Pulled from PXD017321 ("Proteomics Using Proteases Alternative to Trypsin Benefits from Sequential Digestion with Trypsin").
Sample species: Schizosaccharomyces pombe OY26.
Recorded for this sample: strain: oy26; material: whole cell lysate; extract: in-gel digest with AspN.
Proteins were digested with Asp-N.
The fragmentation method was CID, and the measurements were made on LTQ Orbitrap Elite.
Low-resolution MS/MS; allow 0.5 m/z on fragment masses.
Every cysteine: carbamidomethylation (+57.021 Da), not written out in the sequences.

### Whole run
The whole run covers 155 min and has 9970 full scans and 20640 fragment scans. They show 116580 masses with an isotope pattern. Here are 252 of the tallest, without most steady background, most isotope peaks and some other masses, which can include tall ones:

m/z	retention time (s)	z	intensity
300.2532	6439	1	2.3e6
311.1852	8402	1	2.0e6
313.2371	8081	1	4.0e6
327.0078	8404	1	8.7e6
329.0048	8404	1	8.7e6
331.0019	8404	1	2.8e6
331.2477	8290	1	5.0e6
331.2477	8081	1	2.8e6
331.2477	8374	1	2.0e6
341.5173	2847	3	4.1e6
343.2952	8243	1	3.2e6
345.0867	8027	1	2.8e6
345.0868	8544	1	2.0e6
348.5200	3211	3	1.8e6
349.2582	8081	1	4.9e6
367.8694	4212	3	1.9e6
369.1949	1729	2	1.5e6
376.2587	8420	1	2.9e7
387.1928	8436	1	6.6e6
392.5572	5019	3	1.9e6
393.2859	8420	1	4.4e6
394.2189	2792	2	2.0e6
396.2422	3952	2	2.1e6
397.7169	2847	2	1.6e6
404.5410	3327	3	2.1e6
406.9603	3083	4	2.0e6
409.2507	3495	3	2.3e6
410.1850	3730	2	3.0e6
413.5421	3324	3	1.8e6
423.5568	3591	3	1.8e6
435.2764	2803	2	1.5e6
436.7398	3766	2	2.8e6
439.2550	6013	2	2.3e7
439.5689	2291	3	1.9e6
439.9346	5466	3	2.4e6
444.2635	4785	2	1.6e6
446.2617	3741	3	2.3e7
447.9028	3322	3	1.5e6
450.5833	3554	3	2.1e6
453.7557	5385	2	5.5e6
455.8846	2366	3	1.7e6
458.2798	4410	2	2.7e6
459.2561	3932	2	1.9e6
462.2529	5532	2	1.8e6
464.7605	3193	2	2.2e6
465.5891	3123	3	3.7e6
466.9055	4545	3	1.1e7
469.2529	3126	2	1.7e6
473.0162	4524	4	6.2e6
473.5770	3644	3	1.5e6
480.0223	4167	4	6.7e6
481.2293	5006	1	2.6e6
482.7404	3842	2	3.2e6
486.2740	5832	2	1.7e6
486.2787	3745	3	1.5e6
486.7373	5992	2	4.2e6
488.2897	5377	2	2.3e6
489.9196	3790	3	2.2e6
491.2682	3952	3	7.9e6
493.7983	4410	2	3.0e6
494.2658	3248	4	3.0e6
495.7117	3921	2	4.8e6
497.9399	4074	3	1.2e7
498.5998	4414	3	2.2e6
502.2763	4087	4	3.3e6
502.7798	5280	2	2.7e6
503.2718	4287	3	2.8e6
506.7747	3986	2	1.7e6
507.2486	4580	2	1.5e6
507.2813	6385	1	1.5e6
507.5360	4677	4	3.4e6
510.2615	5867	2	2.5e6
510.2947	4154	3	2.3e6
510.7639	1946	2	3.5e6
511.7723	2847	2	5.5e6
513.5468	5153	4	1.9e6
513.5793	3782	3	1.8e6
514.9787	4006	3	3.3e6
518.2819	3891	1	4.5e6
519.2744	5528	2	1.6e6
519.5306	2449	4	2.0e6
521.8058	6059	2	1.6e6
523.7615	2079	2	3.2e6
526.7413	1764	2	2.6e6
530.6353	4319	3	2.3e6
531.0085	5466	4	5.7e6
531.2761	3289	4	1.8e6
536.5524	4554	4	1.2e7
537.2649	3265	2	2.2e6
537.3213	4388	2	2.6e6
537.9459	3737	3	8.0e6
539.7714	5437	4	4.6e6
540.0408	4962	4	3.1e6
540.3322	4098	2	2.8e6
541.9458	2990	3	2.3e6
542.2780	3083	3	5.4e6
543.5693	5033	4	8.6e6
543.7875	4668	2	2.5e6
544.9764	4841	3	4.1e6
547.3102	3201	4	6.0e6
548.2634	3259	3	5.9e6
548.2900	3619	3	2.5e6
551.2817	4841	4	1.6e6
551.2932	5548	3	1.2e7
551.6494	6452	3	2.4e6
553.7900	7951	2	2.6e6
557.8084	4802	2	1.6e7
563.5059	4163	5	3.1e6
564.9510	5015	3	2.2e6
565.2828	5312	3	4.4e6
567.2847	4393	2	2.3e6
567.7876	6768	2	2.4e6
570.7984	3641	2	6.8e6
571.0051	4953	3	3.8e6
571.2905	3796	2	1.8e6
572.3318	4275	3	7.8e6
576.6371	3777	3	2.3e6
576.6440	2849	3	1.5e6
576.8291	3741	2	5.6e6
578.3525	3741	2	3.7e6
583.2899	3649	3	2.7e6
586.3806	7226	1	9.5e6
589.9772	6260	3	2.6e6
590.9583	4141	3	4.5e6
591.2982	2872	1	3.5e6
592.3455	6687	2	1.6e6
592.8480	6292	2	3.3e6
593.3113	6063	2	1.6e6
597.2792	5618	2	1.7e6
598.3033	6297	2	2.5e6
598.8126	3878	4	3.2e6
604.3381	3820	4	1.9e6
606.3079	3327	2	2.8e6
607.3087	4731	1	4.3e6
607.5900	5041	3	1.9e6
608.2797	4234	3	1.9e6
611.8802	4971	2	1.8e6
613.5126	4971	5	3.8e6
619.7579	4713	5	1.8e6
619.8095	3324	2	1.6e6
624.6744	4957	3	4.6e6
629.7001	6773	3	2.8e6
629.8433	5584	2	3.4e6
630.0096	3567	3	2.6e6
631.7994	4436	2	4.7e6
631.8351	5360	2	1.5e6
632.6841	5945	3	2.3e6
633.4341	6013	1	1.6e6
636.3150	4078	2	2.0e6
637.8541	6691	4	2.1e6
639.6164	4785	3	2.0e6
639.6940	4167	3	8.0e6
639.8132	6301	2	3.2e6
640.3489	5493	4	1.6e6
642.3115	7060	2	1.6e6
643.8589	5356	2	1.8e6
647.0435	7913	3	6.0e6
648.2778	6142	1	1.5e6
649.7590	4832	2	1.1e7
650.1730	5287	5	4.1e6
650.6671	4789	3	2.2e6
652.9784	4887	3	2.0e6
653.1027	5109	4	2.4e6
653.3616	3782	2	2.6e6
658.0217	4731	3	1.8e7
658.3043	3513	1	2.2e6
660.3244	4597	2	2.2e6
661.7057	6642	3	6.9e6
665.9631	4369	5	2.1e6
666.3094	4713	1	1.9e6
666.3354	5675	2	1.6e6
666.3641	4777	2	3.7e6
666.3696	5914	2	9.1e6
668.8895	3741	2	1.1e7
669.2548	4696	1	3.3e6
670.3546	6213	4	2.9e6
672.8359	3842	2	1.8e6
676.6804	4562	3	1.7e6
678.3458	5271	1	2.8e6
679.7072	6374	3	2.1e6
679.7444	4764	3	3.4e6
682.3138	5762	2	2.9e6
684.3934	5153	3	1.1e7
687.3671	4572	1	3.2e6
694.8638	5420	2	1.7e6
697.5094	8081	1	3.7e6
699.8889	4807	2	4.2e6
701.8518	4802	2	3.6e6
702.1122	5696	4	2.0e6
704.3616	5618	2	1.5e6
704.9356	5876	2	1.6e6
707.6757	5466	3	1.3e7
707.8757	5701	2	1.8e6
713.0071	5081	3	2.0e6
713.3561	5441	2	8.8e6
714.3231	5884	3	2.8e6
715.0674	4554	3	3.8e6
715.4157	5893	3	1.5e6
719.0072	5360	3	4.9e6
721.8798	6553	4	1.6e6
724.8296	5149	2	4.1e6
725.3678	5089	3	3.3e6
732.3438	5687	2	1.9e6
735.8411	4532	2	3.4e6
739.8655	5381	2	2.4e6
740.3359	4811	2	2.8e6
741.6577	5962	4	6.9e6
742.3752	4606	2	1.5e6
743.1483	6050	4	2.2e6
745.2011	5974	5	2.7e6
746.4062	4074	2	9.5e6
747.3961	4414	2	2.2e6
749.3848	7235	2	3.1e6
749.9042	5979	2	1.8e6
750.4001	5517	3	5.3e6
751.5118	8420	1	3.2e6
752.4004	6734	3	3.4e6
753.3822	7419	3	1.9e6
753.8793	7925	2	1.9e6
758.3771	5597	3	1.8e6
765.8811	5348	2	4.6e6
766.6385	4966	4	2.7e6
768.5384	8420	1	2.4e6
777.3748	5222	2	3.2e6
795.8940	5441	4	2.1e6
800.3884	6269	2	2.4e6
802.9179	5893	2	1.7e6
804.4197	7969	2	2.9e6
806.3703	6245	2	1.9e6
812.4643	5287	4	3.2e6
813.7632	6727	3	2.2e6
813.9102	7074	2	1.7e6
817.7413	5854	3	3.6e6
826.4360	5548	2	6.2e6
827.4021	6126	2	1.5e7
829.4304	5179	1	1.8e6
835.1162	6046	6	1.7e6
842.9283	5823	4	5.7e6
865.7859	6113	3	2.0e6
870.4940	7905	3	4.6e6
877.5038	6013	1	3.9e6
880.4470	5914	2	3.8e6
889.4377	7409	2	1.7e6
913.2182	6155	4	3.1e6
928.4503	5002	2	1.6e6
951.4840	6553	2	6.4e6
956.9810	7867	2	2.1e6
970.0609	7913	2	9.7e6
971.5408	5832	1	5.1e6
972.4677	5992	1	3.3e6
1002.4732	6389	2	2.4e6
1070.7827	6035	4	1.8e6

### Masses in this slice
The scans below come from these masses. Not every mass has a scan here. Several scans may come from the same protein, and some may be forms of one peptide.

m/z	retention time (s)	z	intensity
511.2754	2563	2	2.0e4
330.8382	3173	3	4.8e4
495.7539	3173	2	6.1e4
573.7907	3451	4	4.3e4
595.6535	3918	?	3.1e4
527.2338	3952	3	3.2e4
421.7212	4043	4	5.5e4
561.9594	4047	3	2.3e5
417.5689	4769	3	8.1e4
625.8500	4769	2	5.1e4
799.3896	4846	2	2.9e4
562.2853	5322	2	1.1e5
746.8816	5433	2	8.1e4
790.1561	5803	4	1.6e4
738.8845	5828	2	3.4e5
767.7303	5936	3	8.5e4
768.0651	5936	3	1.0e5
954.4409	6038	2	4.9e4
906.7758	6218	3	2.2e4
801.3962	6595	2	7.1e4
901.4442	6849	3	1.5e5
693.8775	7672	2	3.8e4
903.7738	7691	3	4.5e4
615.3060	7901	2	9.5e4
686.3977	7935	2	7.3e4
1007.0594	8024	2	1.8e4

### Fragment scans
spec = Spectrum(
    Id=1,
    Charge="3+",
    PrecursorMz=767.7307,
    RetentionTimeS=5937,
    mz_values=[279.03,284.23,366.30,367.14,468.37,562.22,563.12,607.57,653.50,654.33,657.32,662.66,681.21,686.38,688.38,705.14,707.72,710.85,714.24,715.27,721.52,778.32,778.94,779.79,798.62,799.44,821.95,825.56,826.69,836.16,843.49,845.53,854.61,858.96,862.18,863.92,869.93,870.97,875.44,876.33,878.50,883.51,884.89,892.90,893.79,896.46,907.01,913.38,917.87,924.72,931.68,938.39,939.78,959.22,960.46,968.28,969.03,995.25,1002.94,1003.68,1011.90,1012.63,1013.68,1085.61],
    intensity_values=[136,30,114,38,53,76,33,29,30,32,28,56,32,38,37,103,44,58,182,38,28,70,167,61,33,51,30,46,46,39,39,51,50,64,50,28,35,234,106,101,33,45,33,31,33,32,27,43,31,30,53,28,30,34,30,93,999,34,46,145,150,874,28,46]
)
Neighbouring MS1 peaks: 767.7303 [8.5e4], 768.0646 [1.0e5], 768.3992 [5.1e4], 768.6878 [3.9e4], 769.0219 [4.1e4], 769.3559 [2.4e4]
Call: DAIGHIFASTAKTLEPSPVSPY (90%)
From: Uncharacterized carboxypeptidase C24C9.08 (SPAC24C9.08, O13968)
Peak assignments:
y2 279.03
y3 366.30
y5 562.22
y8 875.44
b14²⁺ 714.24
b19²⁺ 968.28
b20²⁺ 1011.90
b14-H2O²⁺ 705.14
y3 13C 367.14
y5 13C 563.12

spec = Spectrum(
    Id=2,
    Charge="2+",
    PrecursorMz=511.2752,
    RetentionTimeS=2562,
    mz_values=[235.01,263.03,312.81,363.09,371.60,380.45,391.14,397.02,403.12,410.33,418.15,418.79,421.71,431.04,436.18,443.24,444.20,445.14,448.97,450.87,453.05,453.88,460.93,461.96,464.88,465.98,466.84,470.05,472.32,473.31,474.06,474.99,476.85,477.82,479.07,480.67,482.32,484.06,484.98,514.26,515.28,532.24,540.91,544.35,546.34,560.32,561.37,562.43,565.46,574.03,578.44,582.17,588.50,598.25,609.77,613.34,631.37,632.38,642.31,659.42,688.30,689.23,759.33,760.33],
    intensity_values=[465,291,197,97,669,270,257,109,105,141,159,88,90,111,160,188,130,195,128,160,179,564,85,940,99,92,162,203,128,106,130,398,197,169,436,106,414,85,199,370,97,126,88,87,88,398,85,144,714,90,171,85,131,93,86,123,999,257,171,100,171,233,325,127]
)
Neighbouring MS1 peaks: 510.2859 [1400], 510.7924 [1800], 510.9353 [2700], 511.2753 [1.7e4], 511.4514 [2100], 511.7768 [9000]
Call: DFQAARSKV (99%)
From: Tryptophan--tRNA ligase, cytoplasmic (wrs1, Q09692)
Peak assignments:
y5 560.32
y6 631.37
y7 759.33
y8²⁺ 453.88
b2 263.03
b3 391.14
b6 689.23
y6-H2O 613.34
b4-NH3 445.14
a2 235.01
a3 363.09
y5 13C 561.37
y6 13C 632.38
y7 13C 760.33

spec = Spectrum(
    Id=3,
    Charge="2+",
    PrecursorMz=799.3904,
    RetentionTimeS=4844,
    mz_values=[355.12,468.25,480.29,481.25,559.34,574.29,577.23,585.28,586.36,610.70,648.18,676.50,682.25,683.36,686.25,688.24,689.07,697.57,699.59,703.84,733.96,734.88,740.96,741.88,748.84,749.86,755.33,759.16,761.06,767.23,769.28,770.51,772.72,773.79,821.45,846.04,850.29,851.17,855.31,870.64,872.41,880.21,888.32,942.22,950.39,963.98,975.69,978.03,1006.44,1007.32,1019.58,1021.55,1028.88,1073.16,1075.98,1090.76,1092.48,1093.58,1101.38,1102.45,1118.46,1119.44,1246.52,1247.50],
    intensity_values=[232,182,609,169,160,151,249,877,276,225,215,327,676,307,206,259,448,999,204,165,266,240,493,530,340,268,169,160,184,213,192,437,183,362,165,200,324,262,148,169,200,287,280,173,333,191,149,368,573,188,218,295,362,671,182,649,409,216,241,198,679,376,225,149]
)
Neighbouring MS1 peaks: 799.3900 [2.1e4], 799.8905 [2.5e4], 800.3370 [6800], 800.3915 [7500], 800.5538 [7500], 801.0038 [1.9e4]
Call: DMMKAAENQVKFSV (99%)
From: 3-isopropylmalate dehydratase (leu2, O14289)
Peak assignments:
y4 480.29
y7 821.45
y8 950.39
y9 1021.55
y10 1092.48
y12²⁺ 676.50
y13²⁺ 741.88
b5 577.23
b6 648.18
b10 1118.46
b11 1246.52
b13²⁺ 740.96
b10-NH3 1101.38
y4 13C 481.25
y10 13C 1093.58
b10-NH3 13C 1102.45
b10 13C 1119.44
b11 13C 1247.50

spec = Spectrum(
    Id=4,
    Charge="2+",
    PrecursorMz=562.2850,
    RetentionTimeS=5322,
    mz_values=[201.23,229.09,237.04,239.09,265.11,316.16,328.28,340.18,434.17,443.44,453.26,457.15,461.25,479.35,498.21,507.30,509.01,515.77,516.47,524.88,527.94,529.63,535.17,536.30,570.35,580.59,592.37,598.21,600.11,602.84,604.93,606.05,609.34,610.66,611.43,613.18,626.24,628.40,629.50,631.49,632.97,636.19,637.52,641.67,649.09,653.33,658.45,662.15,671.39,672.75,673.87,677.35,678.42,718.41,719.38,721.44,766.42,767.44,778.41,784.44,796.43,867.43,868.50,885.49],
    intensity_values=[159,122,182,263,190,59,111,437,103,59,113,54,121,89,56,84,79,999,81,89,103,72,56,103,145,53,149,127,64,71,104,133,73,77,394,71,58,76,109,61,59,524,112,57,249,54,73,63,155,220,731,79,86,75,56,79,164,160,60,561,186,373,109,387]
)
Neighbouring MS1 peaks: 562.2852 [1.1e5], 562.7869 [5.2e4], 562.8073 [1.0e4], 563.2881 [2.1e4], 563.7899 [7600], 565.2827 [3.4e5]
Call: DLVNQTITYG (99%)
From: 3-isopropylmalate dehydratase (leu2, O14289)
Peak assignments:
y2 239.09
y3 340.18
y4 453.26
y7 796.43
b2 229.09
b3 328.28
b5 570.35
b6 671.39
b7 784.44
b8 885.49
y5-H2O 536.30
y7-H2O 778.41
b6-H2O 653.33
b7-H2O 766.42
b8-H2O 867.43
a2 201.23

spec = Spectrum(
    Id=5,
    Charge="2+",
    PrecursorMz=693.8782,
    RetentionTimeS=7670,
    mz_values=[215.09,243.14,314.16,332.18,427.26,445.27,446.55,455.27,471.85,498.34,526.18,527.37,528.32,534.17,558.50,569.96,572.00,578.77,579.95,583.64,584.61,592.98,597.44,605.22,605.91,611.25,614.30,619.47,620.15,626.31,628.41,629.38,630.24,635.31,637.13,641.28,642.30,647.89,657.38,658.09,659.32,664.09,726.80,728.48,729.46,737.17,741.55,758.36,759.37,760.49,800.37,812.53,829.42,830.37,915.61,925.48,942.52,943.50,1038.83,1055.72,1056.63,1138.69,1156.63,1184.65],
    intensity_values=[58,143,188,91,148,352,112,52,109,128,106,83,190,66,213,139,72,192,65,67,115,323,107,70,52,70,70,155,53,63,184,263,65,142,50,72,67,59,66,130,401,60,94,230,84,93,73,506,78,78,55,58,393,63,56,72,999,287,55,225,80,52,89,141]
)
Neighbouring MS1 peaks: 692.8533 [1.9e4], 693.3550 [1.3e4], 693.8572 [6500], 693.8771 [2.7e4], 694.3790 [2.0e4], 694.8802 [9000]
Call: DDKNSVVAILEAL (99%)
From: Uncharacterized carboxypeptidase C24C9.08 (SPAC24C9.08, O13968)
Peak assignments:
y3 332.18
y4 445.27
y5 558.50
y6 629.38
y7 728.48
y11 1156.63
b6 659.32
b7 758.36
b8 829.42
b9 942.52
b9²⁺ 471.85
b10 1055.72
b10²⁺ 528.32
b11 1184.65
b11²⁺ 592.98
b12²⁺ 628.41
y3-H2O 314.16
y4-H2O 427.26
y11-H2O 1138.69
y11-H2O²⁺ 569.96
b4-H2O 455.27
b6-H2O 641.28
b8-NH3 812.53
b9-NH3 925.48
y6 13C 630.24
y7 13C 729.46
b7 13C 759.37
b8 13C 830.37
b9 13C 943.50
b10 13C 1056.63

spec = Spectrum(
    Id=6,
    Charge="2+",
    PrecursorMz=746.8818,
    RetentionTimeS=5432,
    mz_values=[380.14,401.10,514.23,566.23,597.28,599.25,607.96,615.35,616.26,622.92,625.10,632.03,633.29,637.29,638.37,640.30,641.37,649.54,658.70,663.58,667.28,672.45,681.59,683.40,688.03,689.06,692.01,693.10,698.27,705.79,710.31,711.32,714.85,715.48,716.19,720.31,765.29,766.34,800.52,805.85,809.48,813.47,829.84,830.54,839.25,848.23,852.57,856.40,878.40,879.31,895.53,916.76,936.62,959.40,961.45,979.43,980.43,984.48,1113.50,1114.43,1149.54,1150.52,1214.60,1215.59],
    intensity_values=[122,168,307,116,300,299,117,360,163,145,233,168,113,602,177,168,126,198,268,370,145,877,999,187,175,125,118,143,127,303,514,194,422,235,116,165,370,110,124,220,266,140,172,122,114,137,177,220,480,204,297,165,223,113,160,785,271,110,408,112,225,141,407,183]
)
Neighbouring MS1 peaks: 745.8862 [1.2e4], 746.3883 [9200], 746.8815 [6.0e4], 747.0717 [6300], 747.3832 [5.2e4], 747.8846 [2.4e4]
Call: DDIGLTLQKETM(ox)I (99%)
From: 3-isopropylmalate dehydratase (leu2, O14289)
Peak assignments:
y3 380.14
y5 637.29
y6 765.29
y7 878.40
y8 979.43
y10 1149.54
y11²⁺ 632.03
b4 401.10
b5 514.23
b6 615.35
b8 856.40
b9 984.48
b10 1113.50
b11 1214.60
y8-H2O 961.45
b6-H2O 597.28
b7-H2O 710.31
b6 13C 616.26
y5 13C 638.37
b7-H2O 13C 711.32
y6 13C 766.34
y7 13C 879.31
y8 13C 980.43
b10 13C 1114.43
y10 13C 1150.52
b11 13C 1215.59

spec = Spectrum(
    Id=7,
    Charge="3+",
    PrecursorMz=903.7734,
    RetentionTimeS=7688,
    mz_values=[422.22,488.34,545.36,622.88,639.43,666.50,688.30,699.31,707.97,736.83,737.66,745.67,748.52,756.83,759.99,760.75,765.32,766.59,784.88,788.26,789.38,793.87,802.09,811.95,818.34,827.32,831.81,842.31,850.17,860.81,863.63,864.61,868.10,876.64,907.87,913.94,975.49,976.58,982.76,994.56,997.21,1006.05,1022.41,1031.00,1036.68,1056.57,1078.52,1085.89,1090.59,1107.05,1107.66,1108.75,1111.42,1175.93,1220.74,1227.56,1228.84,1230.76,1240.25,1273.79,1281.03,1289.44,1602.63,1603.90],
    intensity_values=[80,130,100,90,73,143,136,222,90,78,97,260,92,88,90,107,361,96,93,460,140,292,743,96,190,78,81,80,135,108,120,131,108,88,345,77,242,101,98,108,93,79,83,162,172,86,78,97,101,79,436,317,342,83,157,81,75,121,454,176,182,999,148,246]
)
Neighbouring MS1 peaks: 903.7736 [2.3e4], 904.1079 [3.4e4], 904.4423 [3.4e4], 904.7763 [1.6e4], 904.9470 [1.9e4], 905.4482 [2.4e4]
Call: DIFFNNCFKN(deam)GMLPIPTPIEQVN (55%); else DIFFN(deam)NCFKNGMLPIPTPIEQVN (15%); else DIFFNN(deam)CFKNGMLPIPTPIEQVN (10%)
These differ only in where the modification sits.
From: 3-isopropylmalate dehydratase (leu2, O14289), if the peptide is right
Peak assignments (best match):
y6 699.31
y10 1107.66
y11 1220.74
b12²⁺ 745.67
b13 1602.63
b13²⁺ 802.09
b17²⁺ 1006.05
b19²⁺ 1111.42
b20²⁺ 1175.93
b22²⁺ 1289.44
y10-NH3 1090.59
b17-H2O²⁺ 997.21
b21-H2O²⁺ 1230.76
y10 13C 1108.75

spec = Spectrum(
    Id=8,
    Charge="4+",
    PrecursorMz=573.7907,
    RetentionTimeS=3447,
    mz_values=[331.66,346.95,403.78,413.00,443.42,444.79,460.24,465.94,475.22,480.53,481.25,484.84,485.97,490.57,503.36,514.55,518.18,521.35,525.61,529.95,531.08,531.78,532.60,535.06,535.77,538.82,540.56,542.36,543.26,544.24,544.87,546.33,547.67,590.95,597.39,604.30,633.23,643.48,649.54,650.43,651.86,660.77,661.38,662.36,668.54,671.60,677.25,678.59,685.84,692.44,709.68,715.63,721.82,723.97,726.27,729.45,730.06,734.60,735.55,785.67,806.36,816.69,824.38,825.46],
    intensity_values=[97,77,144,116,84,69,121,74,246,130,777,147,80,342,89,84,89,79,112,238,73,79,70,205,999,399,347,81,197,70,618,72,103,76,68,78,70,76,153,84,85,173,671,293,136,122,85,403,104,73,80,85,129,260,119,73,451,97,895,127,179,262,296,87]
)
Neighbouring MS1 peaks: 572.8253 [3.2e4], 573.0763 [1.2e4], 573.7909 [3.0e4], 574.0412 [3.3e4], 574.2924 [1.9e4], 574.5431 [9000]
Call: DRYEQKKPFYLYTGRGPSS (99%)
From: Tryptophan--tRNA ligase, cytoplasmic (wrs1, Q09692)
Peak assignments:
y5 503.36
y7 661.38
y8 824.38
b5 692.44
b10²⁺ 678.59
b11³⁺ 490.57
b12²⁺ 816.69
b12³⁺ 544.87
b18³⁺ 730.06
y6-NH3 543.26
y8-H2O 806.36
b4-H2O 546.33
y6-NH3 13C 544.24
y7 13C 662.36
y8 13C 825.46

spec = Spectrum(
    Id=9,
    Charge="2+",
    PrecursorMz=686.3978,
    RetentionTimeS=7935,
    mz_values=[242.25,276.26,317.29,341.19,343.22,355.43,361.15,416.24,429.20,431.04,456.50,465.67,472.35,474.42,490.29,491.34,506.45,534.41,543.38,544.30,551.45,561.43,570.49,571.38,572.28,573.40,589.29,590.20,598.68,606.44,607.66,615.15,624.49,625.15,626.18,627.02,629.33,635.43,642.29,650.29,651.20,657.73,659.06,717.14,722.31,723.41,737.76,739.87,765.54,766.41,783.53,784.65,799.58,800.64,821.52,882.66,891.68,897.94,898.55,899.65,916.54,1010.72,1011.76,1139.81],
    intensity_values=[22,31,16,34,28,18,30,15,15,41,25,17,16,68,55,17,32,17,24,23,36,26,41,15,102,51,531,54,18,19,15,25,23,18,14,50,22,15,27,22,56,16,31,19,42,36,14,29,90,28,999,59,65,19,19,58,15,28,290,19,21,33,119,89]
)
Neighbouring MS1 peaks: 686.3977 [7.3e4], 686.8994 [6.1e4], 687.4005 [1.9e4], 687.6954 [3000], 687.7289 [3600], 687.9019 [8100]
Call: DVFQVPLVIQLT (99%)
From: Tryptophan--tRNA ligase, cytoplasmic (wrs1, Q09692)
Peak assignments:
y3 361.15
y4 474.42
y7 783.53
y8 882.66
y9 1010.72
b4 490.29
b5 589.29
b7 799.58
b8 898.55
b9 1011.76
b10 1139.81
y3-H2O 343.22
y4-H2O 456.50
y7-H2O 765.54
b5-NH3 572.28
a5 561.43
b4 13C 491.34
b5 13C 590.20
y7-H2O 13C 766.41
y7 13C 784.65
b7 13C 800.64
b8 13C 899.65

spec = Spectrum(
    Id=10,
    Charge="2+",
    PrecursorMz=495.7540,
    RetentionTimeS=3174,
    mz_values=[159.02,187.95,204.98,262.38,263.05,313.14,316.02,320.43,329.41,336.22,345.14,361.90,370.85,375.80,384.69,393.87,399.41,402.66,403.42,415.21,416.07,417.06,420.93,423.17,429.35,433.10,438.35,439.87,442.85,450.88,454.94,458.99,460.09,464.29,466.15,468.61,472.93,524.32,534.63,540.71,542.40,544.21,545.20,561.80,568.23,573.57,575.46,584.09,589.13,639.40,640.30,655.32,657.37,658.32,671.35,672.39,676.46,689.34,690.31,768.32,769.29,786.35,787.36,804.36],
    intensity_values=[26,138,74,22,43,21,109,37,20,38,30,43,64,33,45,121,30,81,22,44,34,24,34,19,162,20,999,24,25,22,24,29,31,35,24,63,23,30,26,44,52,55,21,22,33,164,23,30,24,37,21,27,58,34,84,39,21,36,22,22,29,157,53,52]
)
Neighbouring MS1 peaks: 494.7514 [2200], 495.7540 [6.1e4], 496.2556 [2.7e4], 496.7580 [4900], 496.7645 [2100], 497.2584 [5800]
Call: DGSRKLEW (85%)
From: Tryptophan--tRNA ligase, cytoplasmic (wrs1, Q09692)
Peak assignments:
y1 204.98
y7²⁺ 438.35
b5 544.21
b6 657.37
b7 786.35
b7²⁺ 393.87
y1-NH3 187.95
y2-H2O 316.02
b6-H2O 639.40
b7-H2O 768.32
b7-NH3 769.29
y7-H2O²⁺ or y3-H2O 429.35
immonium W 159.02
b5 13C 545.20
b7 13C 787.36

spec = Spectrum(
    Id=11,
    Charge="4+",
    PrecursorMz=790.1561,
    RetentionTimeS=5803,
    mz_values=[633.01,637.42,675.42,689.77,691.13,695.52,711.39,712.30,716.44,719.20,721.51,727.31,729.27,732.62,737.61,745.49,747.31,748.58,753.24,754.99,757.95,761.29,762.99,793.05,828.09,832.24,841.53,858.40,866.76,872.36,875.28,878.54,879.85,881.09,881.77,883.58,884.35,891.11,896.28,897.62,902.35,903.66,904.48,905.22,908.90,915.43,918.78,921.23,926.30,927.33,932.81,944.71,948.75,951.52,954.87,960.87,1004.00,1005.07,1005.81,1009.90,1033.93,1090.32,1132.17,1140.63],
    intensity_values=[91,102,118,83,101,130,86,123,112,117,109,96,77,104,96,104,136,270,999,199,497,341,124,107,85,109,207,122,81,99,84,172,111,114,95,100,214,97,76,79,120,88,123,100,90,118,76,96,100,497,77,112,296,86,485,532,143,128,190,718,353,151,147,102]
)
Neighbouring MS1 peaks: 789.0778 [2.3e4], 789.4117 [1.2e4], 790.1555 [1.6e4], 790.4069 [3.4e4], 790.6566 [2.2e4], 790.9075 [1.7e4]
Call: DVEPFRKHCLVNGLDDIGLTLQKETM(ox)I (99%)
From: 3-isopropylmalate dehydratase (leu2, O14289)
Peak assignments:
y5 637.42
y7 878.54
y15²⁺ 832.24
b7 872.36
b15²⁺ 891.11
b16²⁺ 948.75
b18²⁺ 1033.93
b19²⁺ 1090.32
b20²⁺ 1140.63
b25³⁺ 960.87
b26³⁺ 1009.90
b6-NH3 or b19³⁺ 727.31

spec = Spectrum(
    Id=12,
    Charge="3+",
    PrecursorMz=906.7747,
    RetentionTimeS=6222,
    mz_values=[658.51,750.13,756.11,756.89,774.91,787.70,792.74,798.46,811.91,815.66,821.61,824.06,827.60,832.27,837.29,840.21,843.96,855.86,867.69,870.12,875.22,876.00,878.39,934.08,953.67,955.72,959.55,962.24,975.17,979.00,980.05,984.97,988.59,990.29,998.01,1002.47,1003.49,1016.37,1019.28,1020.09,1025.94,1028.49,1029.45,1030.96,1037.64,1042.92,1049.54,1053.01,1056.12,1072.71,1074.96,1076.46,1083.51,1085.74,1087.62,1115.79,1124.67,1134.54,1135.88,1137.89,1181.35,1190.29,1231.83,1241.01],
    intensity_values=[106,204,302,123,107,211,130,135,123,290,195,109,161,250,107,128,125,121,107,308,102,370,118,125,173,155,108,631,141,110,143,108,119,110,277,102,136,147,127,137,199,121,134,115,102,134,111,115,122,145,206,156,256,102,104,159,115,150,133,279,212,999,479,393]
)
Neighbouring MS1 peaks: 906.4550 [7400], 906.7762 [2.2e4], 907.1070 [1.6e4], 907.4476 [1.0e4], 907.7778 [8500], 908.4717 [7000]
Call: DMM(ox)KAAENQVKFSVDLVNQTITYG (45%); else DM(ox)MKAAENQVKFSVDLVNQTITYG (40%)
These differ only in where the modification sits.
From: 3-isopropylmalate dehydratase (leu2, O14289)
Peak assignments (best match):
b10 1134.54
b14²⁺ 798.46
b15²⁺ 855.86
b17²⁺ 962.24
b20³⁺ 756.11
b21²⁺ 1190.29
b22²⁺ 1241.01
b22-H2O²⁺ 1231.83
b18²⁺ or y18-H2O²⁺ 1019.28

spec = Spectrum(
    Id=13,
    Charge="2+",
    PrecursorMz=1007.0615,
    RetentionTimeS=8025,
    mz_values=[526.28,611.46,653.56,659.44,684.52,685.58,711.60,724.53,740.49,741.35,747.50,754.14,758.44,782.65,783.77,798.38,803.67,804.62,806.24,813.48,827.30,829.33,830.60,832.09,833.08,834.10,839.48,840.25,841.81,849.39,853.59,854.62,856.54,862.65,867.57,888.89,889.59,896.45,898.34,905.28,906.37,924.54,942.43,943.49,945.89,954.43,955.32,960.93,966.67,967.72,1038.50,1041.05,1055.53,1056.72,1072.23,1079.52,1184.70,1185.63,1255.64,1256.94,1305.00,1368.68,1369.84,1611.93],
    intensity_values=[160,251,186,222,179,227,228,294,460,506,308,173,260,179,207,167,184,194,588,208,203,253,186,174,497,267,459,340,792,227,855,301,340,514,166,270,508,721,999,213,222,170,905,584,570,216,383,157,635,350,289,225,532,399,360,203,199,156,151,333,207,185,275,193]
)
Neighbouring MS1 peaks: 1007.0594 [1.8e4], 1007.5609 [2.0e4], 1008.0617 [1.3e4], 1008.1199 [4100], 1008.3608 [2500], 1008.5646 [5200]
Compared with scan 5, this peptide measures about 626.37 Da heavier. Shared peaks include scan 5's b6, b9 and b10.
Call: DDKNSVVAILEALEILAIS (99%)
From: Uncharacterized carboxypeptidase C24C9.08 (SPAC24C9.08, O13968)
Peak assignments:
b6 659.44
b9 942.43
b10 1055.53
b13 1368.68
b15²⁺ 806.24
b16²⁺ 862.65
b7-NH3 741.35
b9-H2O 924.54
b10-NH3 1038.50
y7 or b7 758.44
b8 or y8 829.33
y11 or b11 1184.70
b12 or y12 1255.64
b9 13C 943.49
b10 13C 1056.72

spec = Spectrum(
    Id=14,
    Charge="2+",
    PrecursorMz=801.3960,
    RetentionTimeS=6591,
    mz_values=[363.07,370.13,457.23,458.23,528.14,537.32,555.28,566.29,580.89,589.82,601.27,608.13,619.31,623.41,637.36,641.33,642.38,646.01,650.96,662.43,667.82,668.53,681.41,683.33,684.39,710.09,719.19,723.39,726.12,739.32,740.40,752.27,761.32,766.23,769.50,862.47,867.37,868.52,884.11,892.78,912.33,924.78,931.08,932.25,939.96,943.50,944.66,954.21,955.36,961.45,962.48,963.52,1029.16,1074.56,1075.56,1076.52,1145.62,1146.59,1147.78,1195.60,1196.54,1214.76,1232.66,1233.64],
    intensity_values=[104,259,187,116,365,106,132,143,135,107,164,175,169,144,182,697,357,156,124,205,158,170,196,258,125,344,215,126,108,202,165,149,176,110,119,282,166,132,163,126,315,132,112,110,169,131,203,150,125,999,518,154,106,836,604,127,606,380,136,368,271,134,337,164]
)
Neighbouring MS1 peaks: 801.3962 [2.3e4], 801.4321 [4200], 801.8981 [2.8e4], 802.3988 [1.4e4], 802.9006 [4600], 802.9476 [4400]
Call: DYKPEQTVIASFGF (99%)
From: Uncharacterized carboxypeptidase C24C9.08 (SPAC24C9.08, O13968)
Peak assignments:
y3 370.13
y4 457.23
y5 528.14
y6 641.33
y7 740.40
y11 1195.60
y12²⁺ 662.43
b6 761.32
b7 862.47
b8 961.45
b9 1074.56
b10 1145.62
b11 1232.66
b8-H2O 943.50
y6 13C 642.38
b8 13C 962.48
b9 13C 1075.56
b10 13C 1146.59
y11 13C 1196.54
b11 13C 1233.64

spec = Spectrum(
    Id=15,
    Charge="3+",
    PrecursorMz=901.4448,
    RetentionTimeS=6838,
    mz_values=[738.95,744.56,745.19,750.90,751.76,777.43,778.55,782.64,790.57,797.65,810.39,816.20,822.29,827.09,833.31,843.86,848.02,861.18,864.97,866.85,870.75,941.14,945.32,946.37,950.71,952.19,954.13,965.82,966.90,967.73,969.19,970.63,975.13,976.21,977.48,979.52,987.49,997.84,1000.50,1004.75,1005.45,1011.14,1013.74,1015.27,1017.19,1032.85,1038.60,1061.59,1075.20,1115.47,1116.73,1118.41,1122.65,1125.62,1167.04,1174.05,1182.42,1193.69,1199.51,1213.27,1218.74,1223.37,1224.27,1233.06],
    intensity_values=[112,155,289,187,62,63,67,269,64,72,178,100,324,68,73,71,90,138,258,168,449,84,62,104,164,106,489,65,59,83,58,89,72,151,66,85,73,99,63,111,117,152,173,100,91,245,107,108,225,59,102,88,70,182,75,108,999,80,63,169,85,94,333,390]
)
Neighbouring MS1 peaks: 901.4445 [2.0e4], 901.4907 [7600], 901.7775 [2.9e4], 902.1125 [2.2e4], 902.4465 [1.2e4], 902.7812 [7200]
Call: DMMKAAENQVKFSVDLVNQTITYG (90%)
From: 3-isopropylmalate dehydratase (leu2, O14289)
Peak assignments:
b7 777.43
b10 1118.41
b14²⁺ 790.57
b15²⁺ 848.02
b17²⁺ 954.13
b18²⁺ 1011.14
b19²⁺ 1075.20
b20²⁺ 1125.62
b21²⁺ 1182.42
b22²⁺ 1233.06
b22³⁺ 822.29

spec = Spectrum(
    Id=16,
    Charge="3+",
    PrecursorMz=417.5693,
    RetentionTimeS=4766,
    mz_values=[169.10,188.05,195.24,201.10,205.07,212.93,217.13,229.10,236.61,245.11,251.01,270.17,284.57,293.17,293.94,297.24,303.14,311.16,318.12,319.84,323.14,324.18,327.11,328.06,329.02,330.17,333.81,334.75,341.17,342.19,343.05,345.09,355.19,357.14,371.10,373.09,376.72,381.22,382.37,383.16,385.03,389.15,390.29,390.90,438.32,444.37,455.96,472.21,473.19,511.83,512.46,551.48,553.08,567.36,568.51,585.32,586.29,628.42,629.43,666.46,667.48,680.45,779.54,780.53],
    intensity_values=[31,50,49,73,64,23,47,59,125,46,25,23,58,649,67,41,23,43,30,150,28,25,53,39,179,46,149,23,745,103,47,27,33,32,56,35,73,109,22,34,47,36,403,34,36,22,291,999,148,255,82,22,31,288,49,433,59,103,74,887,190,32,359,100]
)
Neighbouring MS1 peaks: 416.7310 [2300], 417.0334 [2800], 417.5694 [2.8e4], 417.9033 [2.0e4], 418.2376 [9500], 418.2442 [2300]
Call: DLKPLVLMGHQ (99%)
From: Uncharacterized carboxypeptidase C24C9.08 (SPAC24C9.08, O13968)
Peak assignments:
y3 341.17
y4 472.21
y4²⁺ 236.61
y5 585.32
y5²⁺ 293.17
y9²⁺ 511.83
b2 229.10
b3 357.14
b5 567.36
b6 666.46
b6²⁺ 333.81
b7 779.54
b7²⁺ 390.29
b8²⁺ 455.96
y3-H2O 323.14
b7-H2O²⁺ 381.22
a2 201.10
y4 13C 473.19
y5 13C 586.29
b6 13C 667.48
b7 13C 780.53

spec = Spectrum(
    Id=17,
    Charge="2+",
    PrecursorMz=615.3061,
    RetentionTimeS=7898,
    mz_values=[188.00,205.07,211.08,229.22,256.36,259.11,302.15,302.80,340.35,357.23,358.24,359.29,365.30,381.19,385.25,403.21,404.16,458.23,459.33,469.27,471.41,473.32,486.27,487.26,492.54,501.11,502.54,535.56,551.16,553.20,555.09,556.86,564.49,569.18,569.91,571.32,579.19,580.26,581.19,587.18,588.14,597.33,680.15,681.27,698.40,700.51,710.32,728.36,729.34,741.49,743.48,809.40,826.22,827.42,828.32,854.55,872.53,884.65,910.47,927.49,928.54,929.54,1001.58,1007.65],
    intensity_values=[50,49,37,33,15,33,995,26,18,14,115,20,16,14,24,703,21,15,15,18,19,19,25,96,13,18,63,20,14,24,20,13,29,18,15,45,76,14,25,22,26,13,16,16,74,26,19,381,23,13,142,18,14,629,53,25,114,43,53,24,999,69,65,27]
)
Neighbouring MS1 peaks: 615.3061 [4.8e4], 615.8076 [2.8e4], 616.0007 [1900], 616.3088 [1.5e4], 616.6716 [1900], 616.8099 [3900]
Call: (ac)-SVEEQIVTPW (99%)
From: Tryptophan--tRNA ligase, cytoplasmic (wrs1, Q09692)
Peak assignments:
y1 205.07
y2 302.15
y3 403.21
y6 743.48
y7 872.53
y8 1001.58
b2 229.22
b3 358.24
b4 487.26
b6 728.36
b7 827.42
b8 928.54
y3-H2O 385.25
y7-H2O 854.55
b8-H2O 910.47
b9-H2O 1007.65
a6 700.51
b3 13C 359.29
y3 13C 404.16
b6 13C 729.34
b7 13C 828.32
b8 13C 929.54

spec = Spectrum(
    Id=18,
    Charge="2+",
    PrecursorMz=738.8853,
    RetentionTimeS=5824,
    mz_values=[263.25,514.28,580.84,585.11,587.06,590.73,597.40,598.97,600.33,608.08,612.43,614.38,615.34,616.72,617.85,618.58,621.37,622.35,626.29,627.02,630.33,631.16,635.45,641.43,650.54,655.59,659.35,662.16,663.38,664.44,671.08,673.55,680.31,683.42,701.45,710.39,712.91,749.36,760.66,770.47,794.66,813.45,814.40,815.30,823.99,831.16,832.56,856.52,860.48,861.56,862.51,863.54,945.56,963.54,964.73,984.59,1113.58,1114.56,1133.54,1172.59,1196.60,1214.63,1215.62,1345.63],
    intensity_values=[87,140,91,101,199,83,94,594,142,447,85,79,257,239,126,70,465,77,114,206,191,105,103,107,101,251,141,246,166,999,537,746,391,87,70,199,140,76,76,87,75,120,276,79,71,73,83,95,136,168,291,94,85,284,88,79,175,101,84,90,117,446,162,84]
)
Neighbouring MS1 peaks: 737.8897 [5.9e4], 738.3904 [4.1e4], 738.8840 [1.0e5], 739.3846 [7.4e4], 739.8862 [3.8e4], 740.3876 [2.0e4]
Compared with scan 6, the neutral mass is about 15.99 Da lighter. Shared peaks include that scan's b5, b6, b8, b9, b10 and b11. Shifted by that mass: scan 6's y5 to 621.37, y6 to 749.36, y7 to 862.51, y8 to 963.54, y10 to 1133.54.
Call: DDIGLTLQKETMI (99%)
From: 3-isopropylmalate dehydratase (leu2, O14289)
Peak assignments:
y2 263.25
y5 621.37
y6 749.36
y7 862.51
y8 963.54
y10 1133.54
b5 514.28
b6 615.34
b8 856.52
b9 984.59
b10 1113.58
b11 1214.63
b11²⁺ 608.08
b12 1345.63
b12²⁺ 673.55
y8-H2O 945.56
b6-H2O 597.40
b7-H2O 710.39
b11-H2O 1196.60
b11-H2O²⁺ 598.97
y5 13C 622.35
y7 13C 863.54
y8 13C 964.73
b10 13C 1114.56
b11 13C 1215.62

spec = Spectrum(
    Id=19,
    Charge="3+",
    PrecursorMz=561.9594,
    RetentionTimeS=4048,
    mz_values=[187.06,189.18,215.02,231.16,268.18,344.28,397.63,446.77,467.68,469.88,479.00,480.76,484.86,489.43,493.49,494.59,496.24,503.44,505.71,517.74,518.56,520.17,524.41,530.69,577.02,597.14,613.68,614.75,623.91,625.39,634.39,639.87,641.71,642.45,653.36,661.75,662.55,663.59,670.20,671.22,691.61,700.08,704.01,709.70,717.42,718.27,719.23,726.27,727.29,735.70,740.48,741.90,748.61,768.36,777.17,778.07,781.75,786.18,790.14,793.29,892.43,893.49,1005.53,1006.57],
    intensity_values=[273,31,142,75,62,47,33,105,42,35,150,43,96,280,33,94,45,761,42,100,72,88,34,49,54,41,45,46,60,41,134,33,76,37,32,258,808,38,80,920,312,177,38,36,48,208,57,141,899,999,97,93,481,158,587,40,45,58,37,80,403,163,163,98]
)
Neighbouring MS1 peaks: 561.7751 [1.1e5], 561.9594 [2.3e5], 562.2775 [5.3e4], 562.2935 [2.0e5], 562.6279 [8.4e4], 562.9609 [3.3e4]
Call: DVEPFRKHCLVNGL (99%)
From: 3-isopropylmalate dehydratase (leu2, O14289)
Peak assignments:
y2 189.18
y11²⁺ 671.22
y12²⁺ 735.70
b2 215.02
b3 344.28
b11²⁺ 691.61
b12²⁺ 748.61
b13²⁺ 777.17
a2 187.06
b6-H2O or y12-H2O²⁺ 726.27
b13-NH3²⁺ or b13-H2O²⁺ 768.36

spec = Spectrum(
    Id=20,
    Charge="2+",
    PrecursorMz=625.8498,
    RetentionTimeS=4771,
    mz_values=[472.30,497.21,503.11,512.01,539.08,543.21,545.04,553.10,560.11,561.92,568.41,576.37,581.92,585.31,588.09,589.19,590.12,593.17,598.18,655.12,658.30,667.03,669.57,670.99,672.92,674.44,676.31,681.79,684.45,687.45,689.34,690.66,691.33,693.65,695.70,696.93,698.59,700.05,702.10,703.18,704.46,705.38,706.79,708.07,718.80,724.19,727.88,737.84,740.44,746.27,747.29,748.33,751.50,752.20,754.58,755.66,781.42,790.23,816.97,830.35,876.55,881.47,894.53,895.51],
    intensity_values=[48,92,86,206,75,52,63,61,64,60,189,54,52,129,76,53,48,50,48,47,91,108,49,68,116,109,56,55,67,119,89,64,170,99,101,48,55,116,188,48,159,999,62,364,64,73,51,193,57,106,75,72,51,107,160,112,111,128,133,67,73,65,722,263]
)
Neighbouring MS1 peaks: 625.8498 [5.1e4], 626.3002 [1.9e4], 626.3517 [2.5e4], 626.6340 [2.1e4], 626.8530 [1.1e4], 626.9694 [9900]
The same neutral mass as scan 16, in a different charge state and at about the same time. Shared peaks include that scan's y4, y5 and y9²⁺.
Call: DLKPLVLMGHQ (99%)
From: Uncharacterized carboxypeptidase C24C9.08 (SPAC24C9.08, O13968)
Peak assignments:
y4 472.30
y5 585.31
y6 684.45
y8 894.53
y9²⁺ 512.01
y8 13C 895.51

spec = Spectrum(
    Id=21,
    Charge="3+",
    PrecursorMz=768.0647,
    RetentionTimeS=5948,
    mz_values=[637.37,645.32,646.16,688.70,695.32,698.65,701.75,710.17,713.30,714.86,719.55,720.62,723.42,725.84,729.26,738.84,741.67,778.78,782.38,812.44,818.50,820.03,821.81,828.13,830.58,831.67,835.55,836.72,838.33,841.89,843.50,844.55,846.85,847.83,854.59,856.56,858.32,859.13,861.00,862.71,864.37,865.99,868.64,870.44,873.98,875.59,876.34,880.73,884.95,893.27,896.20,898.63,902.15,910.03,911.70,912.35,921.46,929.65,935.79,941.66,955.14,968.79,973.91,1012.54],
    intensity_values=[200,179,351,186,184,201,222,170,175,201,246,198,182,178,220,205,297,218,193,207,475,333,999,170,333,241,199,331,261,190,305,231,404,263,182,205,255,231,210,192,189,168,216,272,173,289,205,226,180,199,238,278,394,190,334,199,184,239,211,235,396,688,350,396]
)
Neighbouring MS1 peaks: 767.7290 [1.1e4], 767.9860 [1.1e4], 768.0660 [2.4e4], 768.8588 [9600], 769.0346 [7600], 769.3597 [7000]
Call: DAIGHIFASTAKTLEPSPVSPY as its M+1 isotope (50%)
From: Uncharacterized carboxypeptidase C24C9.08 (SPAC24C9.08, O13968), if the peptide is right
Peak assignments:
y14²⁺ 738.84
b9 912.35
b17²⁺ 870.44
b19²⁺ 968.79
b19³⁺ 646.16

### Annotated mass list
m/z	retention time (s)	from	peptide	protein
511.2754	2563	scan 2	DFQAARSKV	wrs1
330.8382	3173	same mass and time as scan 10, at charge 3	DGSRKLEW	wrs1
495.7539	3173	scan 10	DGSRKLEW	wrs1
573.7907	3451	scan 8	DRYEQKKPFYLYTGRGPSS	wrs1
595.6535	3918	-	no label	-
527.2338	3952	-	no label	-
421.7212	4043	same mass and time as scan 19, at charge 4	DVEPFRKHCLVNGL	leu2
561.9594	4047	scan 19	DVEPFRKHCLVNGL	leu2
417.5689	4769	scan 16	DLKPLVLMGHQ	SPAC24C9.08
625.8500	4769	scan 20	DLKPLVLMGHQ	SPAC24C9.08
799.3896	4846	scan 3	DMMKAAENQVKFSV	leu2
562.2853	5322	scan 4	DLVNQTITYG	leu2
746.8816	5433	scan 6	DDIGLTLQKETM(ox)I	leu2
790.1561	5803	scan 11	DVEPFRKHCLVNGLDDIGLTLQKETM(ox)I	leu2
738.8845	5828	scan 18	DDIGLTLQKETMI	leu2
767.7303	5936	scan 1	DAIGHIFASTAKTLEPSPVSPY	SPAC24C9.08
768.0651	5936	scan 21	DAIGHIFASTAKTLEPSPVSPY as its M+1 isotope (only a guess)	SPAC24C9.08, if the peptide is right
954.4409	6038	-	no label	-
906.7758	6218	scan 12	DMM(ox)KAAENQVKFSVDLVNQTITYG (site uncertain)	leu2
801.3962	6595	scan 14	DYKPEQTVIASFGF	SPAC24C9.08
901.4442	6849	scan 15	DMMKAAENQVKFSVDLVNQTITYG	leu2
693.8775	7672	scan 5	DDKNSVVAILEAL	SPAC24C9.08
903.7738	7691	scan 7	DIFFNNCFKN(deam)GMLPIPTPIEQVN (uncertain)	leu2, if the peptide is right
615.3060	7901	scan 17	(ac)-SVEEQIVTPW	wrs1
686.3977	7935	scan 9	DVFQVPLVIQLT	wrs1
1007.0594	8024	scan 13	DDKNSVVAILEALEILAIS	SPAC24C9.08

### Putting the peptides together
- Scans 1, 5, 13, 14, 16 and 20: 5 peptides of Uncharacterized carboxypeptidase C24C9.08 (SPAC24C9.08, O13968). These scans cover residues 188-198, 232-264 and 480-501 of its 596 residues. Scan 21 may belong here too.
- Scans 2, 8, 9, 10 and 17: 5 peptides of Tryptophan--tRNA ligase, cytoplasmic (wrs1, Q09692). These scans cover residues 2-11, 75-93, 112-123, 370-378 and 388-395 of its 395 residues.
- Scans 3, 4, 6, 11, 12, 15, 18 and 19: 6 peptides of 3-isopropylmalate dehydratase (leu2, O14289). These scans cover residues 664-687 and 694-720 of its 758 residues. Scan 7 may belong here too.